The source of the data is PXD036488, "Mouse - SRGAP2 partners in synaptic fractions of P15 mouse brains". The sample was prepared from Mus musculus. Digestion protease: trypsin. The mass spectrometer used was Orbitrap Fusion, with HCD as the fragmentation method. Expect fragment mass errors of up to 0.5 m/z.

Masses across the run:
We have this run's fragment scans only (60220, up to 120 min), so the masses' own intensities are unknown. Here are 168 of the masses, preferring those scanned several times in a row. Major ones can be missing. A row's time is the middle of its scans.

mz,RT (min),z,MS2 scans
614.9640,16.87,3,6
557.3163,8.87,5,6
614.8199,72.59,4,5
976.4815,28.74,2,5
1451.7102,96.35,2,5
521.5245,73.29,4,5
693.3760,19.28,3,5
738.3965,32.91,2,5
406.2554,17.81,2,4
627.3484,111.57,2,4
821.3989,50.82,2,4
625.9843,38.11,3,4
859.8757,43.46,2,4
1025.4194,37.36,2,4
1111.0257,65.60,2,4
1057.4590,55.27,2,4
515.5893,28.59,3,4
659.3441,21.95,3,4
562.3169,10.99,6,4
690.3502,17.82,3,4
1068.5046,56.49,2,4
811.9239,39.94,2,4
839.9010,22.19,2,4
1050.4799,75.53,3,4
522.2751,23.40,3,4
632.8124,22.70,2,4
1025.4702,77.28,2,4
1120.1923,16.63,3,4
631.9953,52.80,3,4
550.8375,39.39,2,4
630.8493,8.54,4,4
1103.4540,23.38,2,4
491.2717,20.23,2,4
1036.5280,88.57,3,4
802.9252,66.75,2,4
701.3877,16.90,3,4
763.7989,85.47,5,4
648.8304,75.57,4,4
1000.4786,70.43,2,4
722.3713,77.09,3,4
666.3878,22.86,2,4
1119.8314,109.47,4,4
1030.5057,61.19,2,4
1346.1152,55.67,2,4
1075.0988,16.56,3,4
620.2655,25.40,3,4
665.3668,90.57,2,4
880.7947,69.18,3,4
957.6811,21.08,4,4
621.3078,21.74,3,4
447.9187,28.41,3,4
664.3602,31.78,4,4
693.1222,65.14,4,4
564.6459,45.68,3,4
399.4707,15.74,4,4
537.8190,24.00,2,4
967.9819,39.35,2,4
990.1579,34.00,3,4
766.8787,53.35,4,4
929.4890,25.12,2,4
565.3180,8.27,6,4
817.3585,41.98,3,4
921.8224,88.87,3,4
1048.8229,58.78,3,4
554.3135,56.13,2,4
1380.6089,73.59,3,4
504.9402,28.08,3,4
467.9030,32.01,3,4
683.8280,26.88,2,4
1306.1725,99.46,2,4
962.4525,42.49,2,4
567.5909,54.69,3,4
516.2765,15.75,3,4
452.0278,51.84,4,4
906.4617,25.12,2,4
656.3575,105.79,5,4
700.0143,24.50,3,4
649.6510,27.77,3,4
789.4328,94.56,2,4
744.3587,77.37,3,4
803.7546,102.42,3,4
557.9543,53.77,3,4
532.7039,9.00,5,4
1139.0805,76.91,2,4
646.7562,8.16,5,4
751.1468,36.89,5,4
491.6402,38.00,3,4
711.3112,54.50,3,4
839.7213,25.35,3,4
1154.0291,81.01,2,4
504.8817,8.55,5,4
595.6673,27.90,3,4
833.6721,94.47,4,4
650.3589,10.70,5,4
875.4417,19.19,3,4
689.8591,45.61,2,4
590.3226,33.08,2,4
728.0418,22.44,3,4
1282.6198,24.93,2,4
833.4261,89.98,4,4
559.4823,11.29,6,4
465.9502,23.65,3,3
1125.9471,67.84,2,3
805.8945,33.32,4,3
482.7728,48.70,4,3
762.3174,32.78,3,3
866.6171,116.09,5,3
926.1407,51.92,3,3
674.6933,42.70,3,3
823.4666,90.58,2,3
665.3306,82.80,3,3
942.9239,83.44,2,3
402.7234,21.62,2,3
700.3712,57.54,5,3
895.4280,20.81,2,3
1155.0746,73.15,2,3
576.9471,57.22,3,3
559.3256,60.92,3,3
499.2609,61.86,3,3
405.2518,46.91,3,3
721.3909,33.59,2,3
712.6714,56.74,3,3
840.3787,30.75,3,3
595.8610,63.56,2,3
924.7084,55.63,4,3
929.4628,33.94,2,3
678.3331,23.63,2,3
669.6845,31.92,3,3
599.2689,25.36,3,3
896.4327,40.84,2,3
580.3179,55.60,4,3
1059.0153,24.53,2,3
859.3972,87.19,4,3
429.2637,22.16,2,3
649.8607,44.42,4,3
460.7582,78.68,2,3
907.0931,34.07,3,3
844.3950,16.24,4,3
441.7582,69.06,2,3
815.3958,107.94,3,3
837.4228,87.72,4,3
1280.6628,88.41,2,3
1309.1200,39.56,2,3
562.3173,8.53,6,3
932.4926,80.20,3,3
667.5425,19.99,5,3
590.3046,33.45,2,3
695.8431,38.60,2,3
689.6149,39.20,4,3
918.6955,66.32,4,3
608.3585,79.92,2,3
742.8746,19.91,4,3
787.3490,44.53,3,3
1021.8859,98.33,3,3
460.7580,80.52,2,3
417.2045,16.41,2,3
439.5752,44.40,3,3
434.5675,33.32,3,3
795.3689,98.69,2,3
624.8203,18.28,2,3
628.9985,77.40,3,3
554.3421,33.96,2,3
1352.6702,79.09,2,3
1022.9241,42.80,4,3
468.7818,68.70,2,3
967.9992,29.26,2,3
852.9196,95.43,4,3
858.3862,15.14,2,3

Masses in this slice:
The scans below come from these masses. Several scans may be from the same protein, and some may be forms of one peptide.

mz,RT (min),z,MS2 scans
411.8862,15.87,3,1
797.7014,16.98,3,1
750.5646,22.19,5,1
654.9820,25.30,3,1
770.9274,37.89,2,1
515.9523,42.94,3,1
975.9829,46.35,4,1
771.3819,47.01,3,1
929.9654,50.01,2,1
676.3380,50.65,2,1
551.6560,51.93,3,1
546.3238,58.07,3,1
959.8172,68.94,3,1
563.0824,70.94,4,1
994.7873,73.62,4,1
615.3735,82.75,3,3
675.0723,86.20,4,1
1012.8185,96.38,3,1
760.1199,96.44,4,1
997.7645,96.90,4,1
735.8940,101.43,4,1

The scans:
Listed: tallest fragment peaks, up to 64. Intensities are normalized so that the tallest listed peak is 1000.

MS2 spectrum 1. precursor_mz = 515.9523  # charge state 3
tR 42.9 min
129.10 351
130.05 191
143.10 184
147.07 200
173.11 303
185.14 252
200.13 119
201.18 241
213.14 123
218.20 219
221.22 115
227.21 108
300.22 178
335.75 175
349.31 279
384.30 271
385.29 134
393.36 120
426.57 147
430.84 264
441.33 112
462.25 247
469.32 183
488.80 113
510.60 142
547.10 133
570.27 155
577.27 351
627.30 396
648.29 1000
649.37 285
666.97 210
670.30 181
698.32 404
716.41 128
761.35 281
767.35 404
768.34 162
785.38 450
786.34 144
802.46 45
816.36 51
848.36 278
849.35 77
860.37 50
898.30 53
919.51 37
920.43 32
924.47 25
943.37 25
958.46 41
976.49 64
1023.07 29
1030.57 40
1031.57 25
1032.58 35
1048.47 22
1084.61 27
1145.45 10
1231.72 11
Assignments:
y1-H2O: 129.10
b2^2: 143.10
y1: 147.07
y2-H2O: 200.13
y2-NH3: 201.18
y2: 218.20
b8-H2O^2: 384.30
b8^2: 393.36
y4: 462.25
b4: 469.32
y10^2: 488.80
b5: 570.27
y5: 577.27
b6: 627.30
y6: 648.29
y6 isotope: 649.37
b7: 698.32
y7: 761.35
b8-H2O: 767.35
b8-H2O isotope: 768.34
b8: 785.38
b8 isotope: 786.34
y8: 848.36
y8 isotope: 849.35
y9: 919.51
y10-H2O: 958.46
y10: 976.49
b11: 1084.61
Possible identities:
- QRAITGASLADIMAK (85%)
- RQAITGASLADIMAK (15%)
These differ by one swap of neighbours.
Protein: Large ribosomal subunit protein eL24 (Rpl24, Q8BP67)

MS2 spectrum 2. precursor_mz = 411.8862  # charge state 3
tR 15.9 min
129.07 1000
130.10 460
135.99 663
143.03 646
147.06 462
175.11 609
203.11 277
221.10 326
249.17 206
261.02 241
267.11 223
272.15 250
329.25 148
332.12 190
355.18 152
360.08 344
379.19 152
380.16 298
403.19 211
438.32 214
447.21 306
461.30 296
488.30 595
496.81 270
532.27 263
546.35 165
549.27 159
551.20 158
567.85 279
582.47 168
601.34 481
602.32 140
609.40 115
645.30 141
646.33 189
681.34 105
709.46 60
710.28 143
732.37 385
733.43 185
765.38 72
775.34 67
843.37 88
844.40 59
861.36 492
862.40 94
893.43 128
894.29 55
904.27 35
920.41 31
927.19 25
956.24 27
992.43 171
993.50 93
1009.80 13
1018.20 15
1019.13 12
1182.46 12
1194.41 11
Assignments:
a2: 143.03
y1: 175.11
b4-H2O or y9^3: 355.18
y3: 360.08
y10^3: 379.19
y4: 488.30
y8^2: 496.81
y9^2: 532.27
y10^2: 567.85
y5: 601.34
y5 isotope: 602.32
y6: 732.37
y6 isotope: 733.43
y7-H2O: 843.37
y7: 861.36
y7 isotope: 862.40
y8: 992.43
y8 isotope: 993.50
Possible identities:
- VAAMEMLKGQR (99%)
Protein: Unconventional myosin-Id (Myo1d, Q5SYD0)

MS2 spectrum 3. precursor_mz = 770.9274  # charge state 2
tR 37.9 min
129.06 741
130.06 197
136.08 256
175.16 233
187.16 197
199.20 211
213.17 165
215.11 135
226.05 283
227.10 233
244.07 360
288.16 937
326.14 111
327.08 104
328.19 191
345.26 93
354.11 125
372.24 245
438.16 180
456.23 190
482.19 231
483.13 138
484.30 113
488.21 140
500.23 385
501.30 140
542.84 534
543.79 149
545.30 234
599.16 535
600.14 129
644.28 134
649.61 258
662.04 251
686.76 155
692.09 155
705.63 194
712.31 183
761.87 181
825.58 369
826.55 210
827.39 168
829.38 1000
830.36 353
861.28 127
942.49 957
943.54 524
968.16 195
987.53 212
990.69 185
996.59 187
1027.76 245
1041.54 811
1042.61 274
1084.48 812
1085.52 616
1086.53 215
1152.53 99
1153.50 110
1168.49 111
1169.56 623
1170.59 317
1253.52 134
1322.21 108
Assignments:
y1: 175.16
y10^2: 542.84
b7: 712.31
precursor-H2O^2: 761.87
y7: 829.38
y7 isotope: 830.36
y9: 987.53
y10: 1084.48
y10 isotope: 1085.52
b11: 1168.49
Possible identities:
- QVTKPSAKQAEPTR (70%)
- TELGFTSFIRTLR (5%)
Different peptides fit this precursor.
Protein: TRIO and F-actin-binding protein (Triobp, Q99KW3), if the peptide is right

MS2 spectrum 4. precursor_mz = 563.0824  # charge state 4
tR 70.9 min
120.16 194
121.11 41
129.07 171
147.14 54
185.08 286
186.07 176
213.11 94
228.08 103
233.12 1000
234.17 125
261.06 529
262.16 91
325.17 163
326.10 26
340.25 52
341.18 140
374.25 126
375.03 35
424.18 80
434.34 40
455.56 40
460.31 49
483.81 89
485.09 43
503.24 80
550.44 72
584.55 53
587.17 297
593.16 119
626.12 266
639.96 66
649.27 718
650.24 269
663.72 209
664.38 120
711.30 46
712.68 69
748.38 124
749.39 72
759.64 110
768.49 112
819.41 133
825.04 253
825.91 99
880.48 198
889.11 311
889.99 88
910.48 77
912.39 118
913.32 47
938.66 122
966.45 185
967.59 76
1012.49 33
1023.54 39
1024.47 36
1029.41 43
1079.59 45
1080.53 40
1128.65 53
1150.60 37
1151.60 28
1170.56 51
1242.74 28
Assignments:
Imm-F: 120.16
y1-H2O: 129.07
y1: 147.14
a2: 233.12
b2: 261.06
y5^2: 325.17
b3: 374.25
y3: 424.18
y8^2: 483.81
y15^3: 593.16
y16^3: 626.12
y11^2: 639.96
y5: 649.27
y5 isotope: 650.24
y17^3: 663.72
y18^3: 712.68
y6: 748.38
y6 isotope: 749.39
y13^2: 768.49
y7: 819.41
y14^2: 825.04
y15^2: 889.11
y16^2: 938.66
y8: 966.45
y8 isotope: 967.59
y9: 1079.59
y9 isotope: 1080.53
y10: 1150.60
y10 isotope: 1151.60
b10: 1170.56
Possible identities:
- LFLVQLQEKALFAVPKNYK (99%)
Protein: Cleavage and polyadenylation specificity factor subunit 5 (Nudt21, Q9CQF3)

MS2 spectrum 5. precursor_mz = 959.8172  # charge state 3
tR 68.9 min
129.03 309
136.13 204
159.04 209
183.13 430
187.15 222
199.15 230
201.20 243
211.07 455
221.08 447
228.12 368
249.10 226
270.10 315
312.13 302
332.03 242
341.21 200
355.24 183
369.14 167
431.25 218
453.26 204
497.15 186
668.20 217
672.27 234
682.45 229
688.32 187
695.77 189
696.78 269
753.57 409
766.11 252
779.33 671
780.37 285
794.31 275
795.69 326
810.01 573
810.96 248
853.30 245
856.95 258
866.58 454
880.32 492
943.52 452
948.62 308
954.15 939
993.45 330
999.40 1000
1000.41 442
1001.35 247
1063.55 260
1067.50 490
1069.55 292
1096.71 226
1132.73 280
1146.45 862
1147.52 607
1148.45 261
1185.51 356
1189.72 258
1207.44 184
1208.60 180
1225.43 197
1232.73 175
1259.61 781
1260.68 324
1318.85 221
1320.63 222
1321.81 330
Assignments:
y1-H2O: 129.03
Imm-Y: 136.13
b2: 228.12
y3: 332.03
b4-NH3: 369.14
b13-NH3^2 or b13-H2O^2: 688.32
b13^2: 696.78
b14^2: 753.57
b8: 794.31
b15^2: 810.01
b16^2: 866.58
precursor-H2O^3: 954.15
y9: 999.40
y9 isotope: 1000.41
y10: 1146.45
y10 isotope: 1147.52
y11: 1259.61
y11 isotope: 1260.68
Possible identities:
- LNASLSAHPEKDELILFGGEYFNGQK (90%)
Protein: Kelch domain-containing protein 4 (Klhdc4, Q921I2)

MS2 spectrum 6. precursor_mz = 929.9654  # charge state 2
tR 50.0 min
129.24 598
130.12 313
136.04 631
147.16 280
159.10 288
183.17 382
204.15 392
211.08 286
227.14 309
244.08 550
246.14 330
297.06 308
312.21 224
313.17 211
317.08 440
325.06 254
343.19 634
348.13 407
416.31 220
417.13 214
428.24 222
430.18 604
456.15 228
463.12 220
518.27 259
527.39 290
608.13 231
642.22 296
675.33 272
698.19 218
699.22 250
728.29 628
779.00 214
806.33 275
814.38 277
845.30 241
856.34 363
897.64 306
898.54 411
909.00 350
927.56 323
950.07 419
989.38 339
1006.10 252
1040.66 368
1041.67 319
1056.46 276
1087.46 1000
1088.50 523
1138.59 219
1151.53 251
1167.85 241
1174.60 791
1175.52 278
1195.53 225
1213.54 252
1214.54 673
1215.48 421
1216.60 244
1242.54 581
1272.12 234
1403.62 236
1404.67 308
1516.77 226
Assignments:
y1: 147.16
b2-NH3: 227.14
b2: 244.08
b3-H2O: 325.06
b3: 343.19
a4: 428.24
y4: 430.18
b4: 456.15
y7: 675.33
y8: 806.33
y11: 1087.46
y11 isotope: 1088.50
y12: 1174.60
y12 isotope: 1175.52
y14: 1403.62
y15: 1516.77
Possible identities:
- ENVLTQSPAIMSASPGEK (95%)
Protein: Immunoglobulin kappa variable 4-57-1 (Igkv4-57-1, A0A075B5M4)

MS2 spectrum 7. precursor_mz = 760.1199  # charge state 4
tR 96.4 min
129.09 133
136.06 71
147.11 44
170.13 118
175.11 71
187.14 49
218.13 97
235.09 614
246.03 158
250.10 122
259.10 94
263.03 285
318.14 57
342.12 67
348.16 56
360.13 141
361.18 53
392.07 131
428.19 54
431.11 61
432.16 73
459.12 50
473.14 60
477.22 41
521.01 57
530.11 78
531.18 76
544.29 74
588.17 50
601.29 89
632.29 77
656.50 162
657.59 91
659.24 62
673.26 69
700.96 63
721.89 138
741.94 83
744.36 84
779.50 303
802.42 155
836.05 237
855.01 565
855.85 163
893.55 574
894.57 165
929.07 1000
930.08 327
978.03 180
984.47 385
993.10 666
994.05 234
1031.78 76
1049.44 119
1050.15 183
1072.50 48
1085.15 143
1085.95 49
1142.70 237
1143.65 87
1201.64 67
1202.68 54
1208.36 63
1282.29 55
Assignments:
y1: 175.11
a2: 235.09
b2: 263.03
b3: 392.07
y3: 431.11
b4: 521.01
y4: 544.29
y10^2: 601.29
y5-NH3 or y17-H2O^3: 656.50
y5: 673.26
y12^2: 721.89
y6: 744.36
y13^2: 779.50
y14^2: 836.05
y15^2: 893.55
y16^2: 929.07
y17^2: 993.10
y18^2: 1049.44
y9: 1072.50
y19^2: 1085.15
y20^2: 1142.70
y10: 1201.64
y10 isotope: 1202.68
y21^2: 1208.36
Possible identities:
- DFEETMDALQADIDQLEAEKAELKQR as its M+1 isotope (99%)
Protein: Dynactin subunit 1 (Dctn1, O08788)

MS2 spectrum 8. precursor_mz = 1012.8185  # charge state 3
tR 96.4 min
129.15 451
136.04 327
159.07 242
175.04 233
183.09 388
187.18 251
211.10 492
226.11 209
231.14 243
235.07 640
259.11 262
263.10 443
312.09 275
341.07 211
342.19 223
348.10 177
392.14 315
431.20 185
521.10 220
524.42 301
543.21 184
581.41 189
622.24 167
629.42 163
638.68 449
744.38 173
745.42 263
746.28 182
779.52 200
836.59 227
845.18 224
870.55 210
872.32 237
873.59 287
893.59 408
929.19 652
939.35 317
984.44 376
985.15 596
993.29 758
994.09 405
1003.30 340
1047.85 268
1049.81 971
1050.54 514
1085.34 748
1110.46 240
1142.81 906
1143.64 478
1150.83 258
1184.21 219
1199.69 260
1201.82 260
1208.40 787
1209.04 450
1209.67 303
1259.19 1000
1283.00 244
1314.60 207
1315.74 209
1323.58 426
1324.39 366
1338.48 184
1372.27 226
Assignments:
y1: 175.04
a2: 235.07
b2: 263.10
b3: 392.14
y3: 431.20
b4: 521.10
b5: 622.24
y6: 744.38
y13^2: 779.52
y7: 872.32
y15^2: 893.59
y16^2: 929.19
b8: 939.35
y17^2: 993.29
y18^2: 1049.81
y19^2: 1085.34
y20^2: 1142.81
y10: 1201.82
y21^2: 1208.40
y11: 1314.60
y11 isotope: 1315.74
y23^2: 1323.58
a12: 1338.48
Possible identities:
- DFEETMDALQADIDQLEAEKAELKQR (99%)
Protein: Dynactin subunit 1 (Dctn1, O08788)

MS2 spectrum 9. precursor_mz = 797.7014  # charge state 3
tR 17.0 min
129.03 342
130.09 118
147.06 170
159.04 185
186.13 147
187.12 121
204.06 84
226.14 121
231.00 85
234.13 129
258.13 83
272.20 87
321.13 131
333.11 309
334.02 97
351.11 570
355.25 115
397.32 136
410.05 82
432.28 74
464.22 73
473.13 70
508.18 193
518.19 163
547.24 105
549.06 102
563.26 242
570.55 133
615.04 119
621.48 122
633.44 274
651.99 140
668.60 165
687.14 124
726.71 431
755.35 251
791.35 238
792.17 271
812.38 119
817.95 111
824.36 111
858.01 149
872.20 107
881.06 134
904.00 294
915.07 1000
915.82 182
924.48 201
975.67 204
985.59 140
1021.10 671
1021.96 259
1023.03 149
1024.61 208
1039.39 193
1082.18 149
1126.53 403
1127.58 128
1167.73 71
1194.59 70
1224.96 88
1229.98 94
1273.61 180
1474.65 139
Assignments:
y1-H2O: 129.03
y1: 147.06
Imm-W: 159.04
a2: 186.13
y2: 234.13
y3: 321.13
b3-H2O: 333.11
b3: 351.11
b5: 563.26
b11^2: 633.44
y19^3: 726.71
y16^2: 915.07
y8: 924.48
y18^2: 1021.10
y9: 1039.39
y10: 1126.53
y10 isotope: 1127.58
y11: 1273.61
y13: 1474.65
Possible identities:
- NVHPDPKESNFSDTTTNWSSK (99%)
Protein: G-protein coupled receptor-associated protein LMBRD2 (Lmbrd2, Q8C561)

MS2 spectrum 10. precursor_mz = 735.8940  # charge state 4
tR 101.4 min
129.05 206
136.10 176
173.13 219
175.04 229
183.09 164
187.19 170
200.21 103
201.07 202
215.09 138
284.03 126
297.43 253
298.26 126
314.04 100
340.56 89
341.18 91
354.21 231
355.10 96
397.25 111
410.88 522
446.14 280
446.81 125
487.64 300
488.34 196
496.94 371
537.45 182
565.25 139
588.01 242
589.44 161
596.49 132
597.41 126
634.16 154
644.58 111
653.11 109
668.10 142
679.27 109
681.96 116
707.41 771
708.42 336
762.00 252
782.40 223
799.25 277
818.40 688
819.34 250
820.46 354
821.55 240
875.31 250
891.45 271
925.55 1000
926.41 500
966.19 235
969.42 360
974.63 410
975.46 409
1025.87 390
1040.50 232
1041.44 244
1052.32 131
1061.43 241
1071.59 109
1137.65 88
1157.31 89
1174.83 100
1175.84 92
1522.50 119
Assignments:
y1: 175.04
b7^2: 354.21
b8^2: 410.88
b9^2: 446.14
b10^2: 496.94
y4: 565.25
y10^2: 589.44
y5-H2O: 634.16
b7: 707.41
b7 isotope: 708.42
y13^2: 762.00
y6: 799.25
y14^2: 818.40
b8: 820.46
b8 isotope: 821.55
y15^2: 875.31
b9: 891.45
y16^2: 925.55
y8: 969.42
y17^2 or b10-H2O: 974.63
y18^2: 1025.87
y9: 1040.50
y19^2: 1061.43
b21^2: 1071.59
y13: 1522.50
Possible identities:
- GRLVAPLLATVTILDDDHAGIFSFQDR (99%)
Protein: Sodium/calcium exchanger 2 (Slc8a2, Q8K596)

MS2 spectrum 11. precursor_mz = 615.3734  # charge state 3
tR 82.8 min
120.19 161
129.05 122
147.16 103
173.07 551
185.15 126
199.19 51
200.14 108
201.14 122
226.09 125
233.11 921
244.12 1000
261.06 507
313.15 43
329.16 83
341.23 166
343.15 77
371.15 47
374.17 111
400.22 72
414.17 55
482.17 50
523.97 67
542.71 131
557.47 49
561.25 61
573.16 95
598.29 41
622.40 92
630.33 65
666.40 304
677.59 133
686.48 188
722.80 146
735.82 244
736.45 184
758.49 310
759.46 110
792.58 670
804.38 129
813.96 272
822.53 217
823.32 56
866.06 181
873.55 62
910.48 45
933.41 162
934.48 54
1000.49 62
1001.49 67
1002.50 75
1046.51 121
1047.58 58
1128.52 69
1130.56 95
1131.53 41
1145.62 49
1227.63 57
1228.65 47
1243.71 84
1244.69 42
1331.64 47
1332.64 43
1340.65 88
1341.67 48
Compared with scan 4, the neutral mass is about 405.20 Da lighter. Shared peaks include that scan's b2, b3 and y1. Moved by the same mass, divided by the ion's charge: that scan's y5 to 244.12 (y2 here), y6 to 343.15 (y3 here), y7 to 414.17 (y4 here), y8 to 561.25 (y5 here), y14^2 to 622.40 (y11^2 here).
Assignments:
Imm-F: 120.19
y1-H2O: 129.05
y1: 147.16
y2-H2O: 226.09
a2: 233.11
y2: 244.12
b2: 261.06
y3: 343.15
b3: 374.17
y4: 414.17
y5: 561.25
y11^2: 622.40
y12-H2O^2: 677.59
y12^2 or a6: 686.48
y13^2: 735.82
y14^2: 792.58
y15^2: 866.06
y8: 873.55
y9: 1002.50
y10: 1130.56
y10 isotope: 1131.53
y11: 1243.71
y11 isotope: 1244.69
Possible identities:
- LFLVQLQEKALFAVPK (99%)
Protein: Cleavage and polyadenylation specificity factor subunit 5 (Nudt21, Q9CQF3)

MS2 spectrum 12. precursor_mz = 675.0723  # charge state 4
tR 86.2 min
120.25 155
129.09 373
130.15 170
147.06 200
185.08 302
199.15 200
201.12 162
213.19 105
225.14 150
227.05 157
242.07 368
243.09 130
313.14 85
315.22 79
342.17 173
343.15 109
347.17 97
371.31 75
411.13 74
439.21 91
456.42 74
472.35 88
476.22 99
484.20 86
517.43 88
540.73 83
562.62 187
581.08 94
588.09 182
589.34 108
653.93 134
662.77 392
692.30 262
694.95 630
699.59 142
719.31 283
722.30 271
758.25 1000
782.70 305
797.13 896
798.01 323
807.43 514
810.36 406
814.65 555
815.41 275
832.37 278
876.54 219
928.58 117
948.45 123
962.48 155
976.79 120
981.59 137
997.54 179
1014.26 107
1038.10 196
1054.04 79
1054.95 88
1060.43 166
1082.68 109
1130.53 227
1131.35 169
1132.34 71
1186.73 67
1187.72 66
Assignments:
Imm-F: 120.25
y1-H2O: 129.09
y1: 147.06
y3: 347.17
y4: 476.22
b4-NH3: 484.20
b11-H2O^2: 653.93
b11^2: 662.77
b12^2: 719.31
y13^2: 722.30
y7: 832.37
b15^2: 876.54
b17-H2O^2: 981.59
b18^2: 1054.95
y9: 1060.43
Possible identities:
- KEKDFEETMDALQADIDQLEAEK as its M+1 isotope (99%)
Protein: Dynactin subunit 1 (Dctn1, O08788)

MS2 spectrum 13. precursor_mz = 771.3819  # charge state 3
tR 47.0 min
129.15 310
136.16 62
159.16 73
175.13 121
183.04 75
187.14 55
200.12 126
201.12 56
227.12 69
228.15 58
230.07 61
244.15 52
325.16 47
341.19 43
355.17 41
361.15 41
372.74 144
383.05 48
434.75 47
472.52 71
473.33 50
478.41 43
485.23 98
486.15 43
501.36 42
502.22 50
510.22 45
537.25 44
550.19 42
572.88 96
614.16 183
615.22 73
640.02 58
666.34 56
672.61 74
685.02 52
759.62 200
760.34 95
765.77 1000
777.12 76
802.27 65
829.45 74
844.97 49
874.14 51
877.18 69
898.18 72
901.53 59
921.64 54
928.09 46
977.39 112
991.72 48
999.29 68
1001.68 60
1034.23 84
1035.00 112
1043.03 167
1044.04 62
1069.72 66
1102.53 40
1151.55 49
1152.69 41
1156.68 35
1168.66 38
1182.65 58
Assignments:
Imm-Y: 136.16
y1: 175.13
a2: 200.12
b4-NH3: 325.16
y5^2: 372.74
y9^2: 572.88
y15-H2O^3: 614.16
b13^2: 685.02
precursor-H2O^3: 765.77
y13^2: 829.45
y16-H2O^2 or y16-NH3^2: 977.39
y18-H2O^2: 1034.23
y18^2: 1043.03
b19^2: 1069.72
b11: 1168.66
Possible identities:
- QVGGLAEREVEAEAESYYRR (90%)
Protein: Phospholipid phosphatase-related protein type 3 (Plppr3, Q7TPB0)

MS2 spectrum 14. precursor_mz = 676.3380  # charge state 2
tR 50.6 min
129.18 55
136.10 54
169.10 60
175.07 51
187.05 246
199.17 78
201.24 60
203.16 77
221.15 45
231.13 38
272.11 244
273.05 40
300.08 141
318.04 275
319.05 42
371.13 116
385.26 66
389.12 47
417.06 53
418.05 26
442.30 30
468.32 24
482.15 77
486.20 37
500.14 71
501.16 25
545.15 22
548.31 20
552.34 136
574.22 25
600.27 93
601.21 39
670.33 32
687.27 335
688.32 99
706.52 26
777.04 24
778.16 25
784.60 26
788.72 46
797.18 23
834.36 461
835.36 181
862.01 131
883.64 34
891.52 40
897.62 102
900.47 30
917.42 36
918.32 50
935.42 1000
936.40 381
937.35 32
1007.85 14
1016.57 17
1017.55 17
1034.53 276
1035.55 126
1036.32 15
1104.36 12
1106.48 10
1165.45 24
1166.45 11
Assignments:
b2-H2O: 169.10
y1: 175.07
b2: 187.05
y2: 272.11
b3-H2O: 300.08
b3: 318.04
y3: 385.26
a4: 389.12
b4: 417.06
y4: 486.20
b5-H2O: 500.14
y5: 600.27
y5 isotope: 601.21
y6-NH3: 670.33
y6: 687.27
y6 isotope: 688.32
y7: 834.36
y7 isotope: 835.36
y8-H2O: 917.42
y8-NH3: 918.32
y8: 935.42
y8 isotope: 936.40
y9-H2O: 1016.57
y9: 1034.53
y9 isotope: 1035.55
y10: 1165.45
y10 isotope: 1166.45
Possible identities:
- EGMVTFSNTLPR (99%)
Protein: Phospholipid phosphatase-related protein type 3 (Plppr3, Q7TPB0)

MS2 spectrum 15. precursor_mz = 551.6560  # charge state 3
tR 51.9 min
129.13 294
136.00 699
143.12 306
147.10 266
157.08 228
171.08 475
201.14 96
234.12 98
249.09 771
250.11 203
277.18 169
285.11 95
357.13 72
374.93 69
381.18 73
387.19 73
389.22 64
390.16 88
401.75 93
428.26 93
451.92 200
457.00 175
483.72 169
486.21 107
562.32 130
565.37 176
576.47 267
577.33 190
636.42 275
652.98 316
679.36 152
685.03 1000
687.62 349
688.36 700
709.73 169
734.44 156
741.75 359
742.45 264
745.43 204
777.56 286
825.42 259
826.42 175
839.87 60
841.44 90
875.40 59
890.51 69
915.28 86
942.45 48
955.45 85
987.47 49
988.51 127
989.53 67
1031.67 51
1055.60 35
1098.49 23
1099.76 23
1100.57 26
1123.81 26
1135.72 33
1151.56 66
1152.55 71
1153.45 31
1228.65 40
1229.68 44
Assignments:
y1-H2O: 129.13
a2: 143.12
y1: 147.10
b2: 171.08
y2: 234.12
b3: 285.11
b7^2: 374.93
y3: 381.18
y12^3: 457.00
b9-H2O^2: 486.21
y5: 565.37
y11^2: 636.42
y12^2: 685.03
y13^2: 741.75
y14^2: 777.56
Possible identities:
- VANPPRLLQVIAM[+15.9949]SK (98%)
Protein: Phospholipid phosphatase-related protein type 3 (Plppr3, Q7TPB0)

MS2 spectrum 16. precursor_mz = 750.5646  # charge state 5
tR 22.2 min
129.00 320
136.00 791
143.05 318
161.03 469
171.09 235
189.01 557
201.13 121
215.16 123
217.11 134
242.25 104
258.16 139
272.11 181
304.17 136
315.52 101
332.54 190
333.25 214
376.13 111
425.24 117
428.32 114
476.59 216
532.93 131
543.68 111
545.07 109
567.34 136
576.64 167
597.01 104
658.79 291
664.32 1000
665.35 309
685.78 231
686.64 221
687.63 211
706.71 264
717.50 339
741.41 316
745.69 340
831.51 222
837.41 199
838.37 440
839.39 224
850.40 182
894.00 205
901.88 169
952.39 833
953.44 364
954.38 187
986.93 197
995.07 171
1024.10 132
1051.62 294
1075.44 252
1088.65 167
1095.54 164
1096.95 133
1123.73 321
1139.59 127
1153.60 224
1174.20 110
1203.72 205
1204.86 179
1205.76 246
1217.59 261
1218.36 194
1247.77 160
Assignments:
Imm-Y: 136.00
a2: 161.03
b2-H2O: 171.09
b2: 189.01
y7^2: 376.13
y3: 425.24
y5: 567.34
y6: 664.32
y6 isotope: 665.35
y8: 838.37
y8 isotope: 839.39
y17^2: 894.00
y9: 952.39
y9 isotope: 953.44
y10: 1051.62
b11: 1139.59
b21^2: 1153.60
b23^2: 1217.59
Possible identities:
- STSETQGPTHLTHRGNEETLEAGYTVNSSPAAHIR (99%)
Protein: DNA-directed RNA polymerase II subunit GRINL1A (Polr2m, Q6P6I6)

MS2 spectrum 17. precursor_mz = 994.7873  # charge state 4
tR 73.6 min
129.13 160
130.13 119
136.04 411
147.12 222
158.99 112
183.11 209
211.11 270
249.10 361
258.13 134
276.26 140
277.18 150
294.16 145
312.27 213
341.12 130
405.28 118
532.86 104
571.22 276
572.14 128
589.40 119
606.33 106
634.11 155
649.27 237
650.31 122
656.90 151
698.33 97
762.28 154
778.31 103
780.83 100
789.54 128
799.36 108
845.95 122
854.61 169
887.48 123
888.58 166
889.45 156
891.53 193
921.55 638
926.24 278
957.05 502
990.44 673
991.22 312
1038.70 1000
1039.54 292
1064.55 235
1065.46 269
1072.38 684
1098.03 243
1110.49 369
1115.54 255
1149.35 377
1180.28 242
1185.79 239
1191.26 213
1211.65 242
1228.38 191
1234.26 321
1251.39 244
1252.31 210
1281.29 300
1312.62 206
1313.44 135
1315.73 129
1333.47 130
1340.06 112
Assignments:
y1-H2O: 129.13
Imm-Y: 136.04
y1: 147.12
a2: 249.10
y2-H2O: 258.13
y2: 276.26
b2: 277.18
b3: 405.28
y9^2: 532.86
y10^2 or a5: 606.33
y5: 649.27
y5 isotope: 650.31
y11^2: 656.90
b6: 762.28
y6: 778.31
y14^2: 845.95
b16^2: 957.05
precursor-H2O^4: 990.44
b17^2: 1038.70
y9: 1064.55
y27^3: 1072.38
b30^3: 1180.28
y10: 1211.65
y31^3: 1234.26
b21^2: 1251.39
y11: 1312.62
y11 isotope: 1313.44
b11: 1315.73
Possible identities:
- YIQQTKPLTLERTINLYPLTNYTFGTKEPLYEK (99%)
Protein: Cleavage and polyadenylation specificity factor subunit 5 (Nudt21, Q9CQF3)

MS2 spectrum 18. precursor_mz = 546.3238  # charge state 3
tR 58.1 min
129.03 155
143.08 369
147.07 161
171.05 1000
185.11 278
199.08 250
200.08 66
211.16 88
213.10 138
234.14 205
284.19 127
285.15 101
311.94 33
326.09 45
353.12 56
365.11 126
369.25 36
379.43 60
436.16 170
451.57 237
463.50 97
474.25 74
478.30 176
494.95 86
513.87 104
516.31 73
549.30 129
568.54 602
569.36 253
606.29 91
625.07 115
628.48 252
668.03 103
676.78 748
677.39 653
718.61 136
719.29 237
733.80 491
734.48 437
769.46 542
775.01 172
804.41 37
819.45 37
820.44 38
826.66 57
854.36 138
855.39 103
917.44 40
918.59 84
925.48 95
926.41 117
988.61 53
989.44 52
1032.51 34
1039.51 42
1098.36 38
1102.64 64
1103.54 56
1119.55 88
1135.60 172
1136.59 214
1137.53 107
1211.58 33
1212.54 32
Against scan 15, the neutral mass is about 16.00 Da lighter. The peaks in common include scan 15's b2, y1 and y2. Shifted by that mass, divided by the ion's charge: that scan's y3 to 365.11, y5 to 549.30, y12^2 to 676.78, y12^3 to 451.57, y13^2 to 733.80.
Assignments:
y1-H2O: 129.03
a2: 143.08
y1: 147.07
b2: 171.05
y2: 234.14
y3: 365.11
y4: 436.16
y12^3: 451.57
y5: 549.30
y12-H2O^2: 668.03
y12^2: 676.78
y13^2: 733.80
y14^2: 769.46
Possible identities:
- VANPPRLLQVIAMSK (99%)
Protein: Phospholipid phosphatase-related protein type 3 (Plppr3, Q7TPB0)

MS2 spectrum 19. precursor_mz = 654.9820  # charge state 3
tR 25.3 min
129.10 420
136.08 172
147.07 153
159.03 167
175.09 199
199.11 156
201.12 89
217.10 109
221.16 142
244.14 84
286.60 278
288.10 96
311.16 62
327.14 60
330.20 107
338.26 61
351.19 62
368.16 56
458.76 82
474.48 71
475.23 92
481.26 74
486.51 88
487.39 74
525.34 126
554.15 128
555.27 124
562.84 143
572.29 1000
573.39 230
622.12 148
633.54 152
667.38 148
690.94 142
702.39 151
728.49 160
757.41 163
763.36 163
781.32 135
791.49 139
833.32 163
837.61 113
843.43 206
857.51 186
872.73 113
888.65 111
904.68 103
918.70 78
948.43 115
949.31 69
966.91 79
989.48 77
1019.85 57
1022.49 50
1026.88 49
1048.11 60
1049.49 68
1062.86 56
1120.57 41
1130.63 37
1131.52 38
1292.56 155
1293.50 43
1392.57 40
Assignments:
y1: 175.09
y2-H2O: 244.14
y4: 475.23
b10^2: 525.34
y5: 572.29
y5 isotope: 573.39
b7: 702.39
y7: 728.49
b8: 833.32
y8: 843.43
b9: 948.43
b9 isotope: 949.31
b10: 1049.49
b11: 1120.57
y11: 1130.63
b13: 1292.56
b13 isotope: 1293.50
Possible identities:
- GSNRSSLMDTADGVPVNSR (99%)
Protein: Disco-interacting protein 2 homolog B (Dip2b, Q3UH60)

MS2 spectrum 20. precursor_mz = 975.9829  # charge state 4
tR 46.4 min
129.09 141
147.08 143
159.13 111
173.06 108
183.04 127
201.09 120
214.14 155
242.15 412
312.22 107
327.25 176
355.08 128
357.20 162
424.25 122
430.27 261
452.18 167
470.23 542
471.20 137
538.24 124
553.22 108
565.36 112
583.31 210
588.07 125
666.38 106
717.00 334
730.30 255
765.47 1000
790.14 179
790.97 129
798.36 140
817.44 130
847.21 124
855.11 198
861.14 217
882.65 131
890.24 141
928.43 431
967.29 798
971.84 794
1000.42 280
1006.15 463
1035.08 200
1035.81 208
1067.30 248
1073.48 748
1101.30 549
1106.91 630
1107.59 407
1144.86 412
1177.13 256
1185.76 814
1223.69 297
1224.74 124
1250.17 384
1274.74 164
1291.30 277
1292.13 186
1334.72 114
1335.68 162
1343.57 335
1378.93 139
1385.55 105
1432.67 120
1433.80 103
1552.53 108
Assignments:
y1-H2O: 129.09
y1: 147.08
a3: 214.14
b3: 242.15
a4: 327.25
b4: 355.08
y4: 430.27
b5-H2O: 452.18
b5: 470.23
b5 isotope: 471.20
b6-H2O: 565.36
b6: 583.31
y6: 588.07
b7-H2O: 666.38
y14^2 or y7: 717.00
y15^2: 765.47
b8: 798.36
y26^3 or b18^2: 861.14
y27^3: 890.24
y10: 1000.42
y31^3: 1006.15
y33^3: 1073.48
y11: 1101.30
y34^3: 1106.91
b23^2: 1107.59
y35^3: 1144.86
b27-H2O^2: 1274.74
y26^2: 1291.30
y27^2: 1334.72
y13: 1335.68
y14: 1432.67
y14 isotope: 1433.80
y32^2: 1552.53
Possible identities:
- IGALDLTNSSSSSSPTTTTHSPAASPPPHTAVLESAPADK (99%)
Protein: Ras-specific guanine nucleotide-releasing factor 2 (Rasgrf2, P70392)

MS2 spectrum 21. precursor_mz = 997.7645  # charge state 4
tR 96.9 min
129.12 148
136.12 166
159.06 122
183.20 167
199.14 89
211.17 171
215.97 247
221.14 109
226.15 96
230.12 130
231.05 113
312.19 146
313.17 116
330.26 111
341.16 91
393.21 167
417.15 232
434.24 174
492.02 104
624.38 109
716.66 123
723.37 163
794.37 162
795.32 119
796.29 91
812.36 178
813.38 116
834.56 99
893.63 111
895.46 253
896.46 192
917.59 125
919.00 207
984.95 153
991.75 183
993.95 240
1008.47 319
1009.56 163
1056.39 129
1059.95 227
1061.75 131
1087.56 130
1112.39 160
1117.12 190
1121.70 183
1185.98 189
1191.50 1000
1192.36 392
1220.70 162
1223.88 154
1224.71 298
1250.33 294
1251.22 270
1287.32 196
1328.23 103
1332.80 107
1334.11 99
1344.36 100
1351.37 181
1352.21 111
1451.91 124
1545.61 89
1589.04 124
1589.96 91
Assignments:
Imm-Y: 136.12
b2: 215.97
b4: 417.15
y5: 624.38
y6: 723.37
y7: 794.37
b8: 812.36
b8 isotope: 813.38
y8: 895.46
y9: 1008.47
y9 isotope: 1009.56
y18^2: 1056.39
b11: 1087.56
y10: 1121.70
y33^3: 1191.50
y24^2: 1351.37
y28^2: 1545.61
y29^2 or b30-H2O^2: 1589.04
Possible identities:
- SQNSPQAVSTSSLESSSSIEQEKYLQALLTAVIVHQK (90%)
Protein: Myotubularin-related protein 13 (Sbf2, E9PXF8)

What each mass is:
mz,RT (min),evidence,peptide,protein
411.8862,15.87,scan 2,VAAMEMLKGQR,Myo1d
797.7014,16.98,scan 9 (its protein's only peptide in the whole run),NVHPDPKESNFSDTTTNWSSK,Lmbrd2 (rests on one peptide)
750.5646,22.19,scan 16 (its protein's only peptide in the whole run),STSETQGPTHLTHRGNEETLEAGYTVNSSPAAHIR,Polr2m (rests on one peptide)
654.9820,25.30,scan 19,GSNRSSLMDTADGVPVNSR,Dip2b
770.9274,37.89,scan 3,QVTKPSAKQAEPTR (uncertain),"Triobp, if the peptide is right"
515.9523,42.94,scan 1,QRAITGASLADIMAK,Rpl24
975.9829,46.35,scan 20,IGALDLTNSSSSSSPTTTTHSPAASPPPHTAVLESAPADK,Rasgrf2
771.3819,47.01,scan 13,QVGGLAEREVEAEAESYYRR,Plppr3
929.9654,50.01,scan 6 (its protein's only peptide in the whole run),ENVLTQSPAIMSASPGEK,Igkv4-57-1 (rests on one peptide)
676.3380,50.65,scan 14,EGMVTFSNTLPR,Plppr3
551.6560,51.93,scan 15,VANPPRLLQVIAM[+15.9949]SK,Plppr3
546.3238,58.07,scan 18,VANPPRLLQVIAMSK,Plppr3
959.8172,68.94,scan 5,LNASLSAHPEKDELILFGGEYFNGQK,Klhdc4
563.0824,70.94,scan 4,LFLVQLQEKALFAVPKNYK,Nudt21
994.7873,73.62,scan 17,YIQQTKPLTLERTINLYPLTNYTFGTKEPLYEK,Nudt21
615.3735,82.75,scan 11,LFLVQLQEKALFAVPK,Nudt21
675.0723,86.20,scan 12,KEKDFEETMDALQADIDQLEAEK as its M+1 isotope,Dctn1
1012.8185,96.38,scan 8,DFEETMDALQADIDQLEAEKAELKQR,Dctn1
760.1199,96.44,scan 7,DFEETMDALQADIDQLEAEKAELKQR as its M+1 isotope,Dctn1
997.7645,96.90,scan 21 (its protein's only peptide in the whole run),SQNSPQAVSTSSLESSSSIEQEKYLQALLTAVIVHQK,Sbf2 (rests on one peptide)
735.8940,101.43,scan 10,GRLVAPLLATVTILDDDHAGIFSFQDR,Slc8a2

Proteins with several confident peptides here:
- Scans 4, 11 and 17: 3 peptides of Cleavage and polyadenylation specificity factor subunit 5 (Nudt21, Q9CQF3). These scans cover residues 24-56 and 174-192 of its 227 residues.
- Scans 7, 8 and 12: 2 peptides of Dynactin subunit 1 (Dctn1, O08788). These scans cover residues 1008-1036 of its 1281 residues.
- Scans 13, 14, 15 and 18: 3 peptides of Phospholipid phosphatase-related protein type 3 (Plppr3, Q7TPB0). These scans cover residues 366-377, 537-551 and 689-708 of its 716 residues.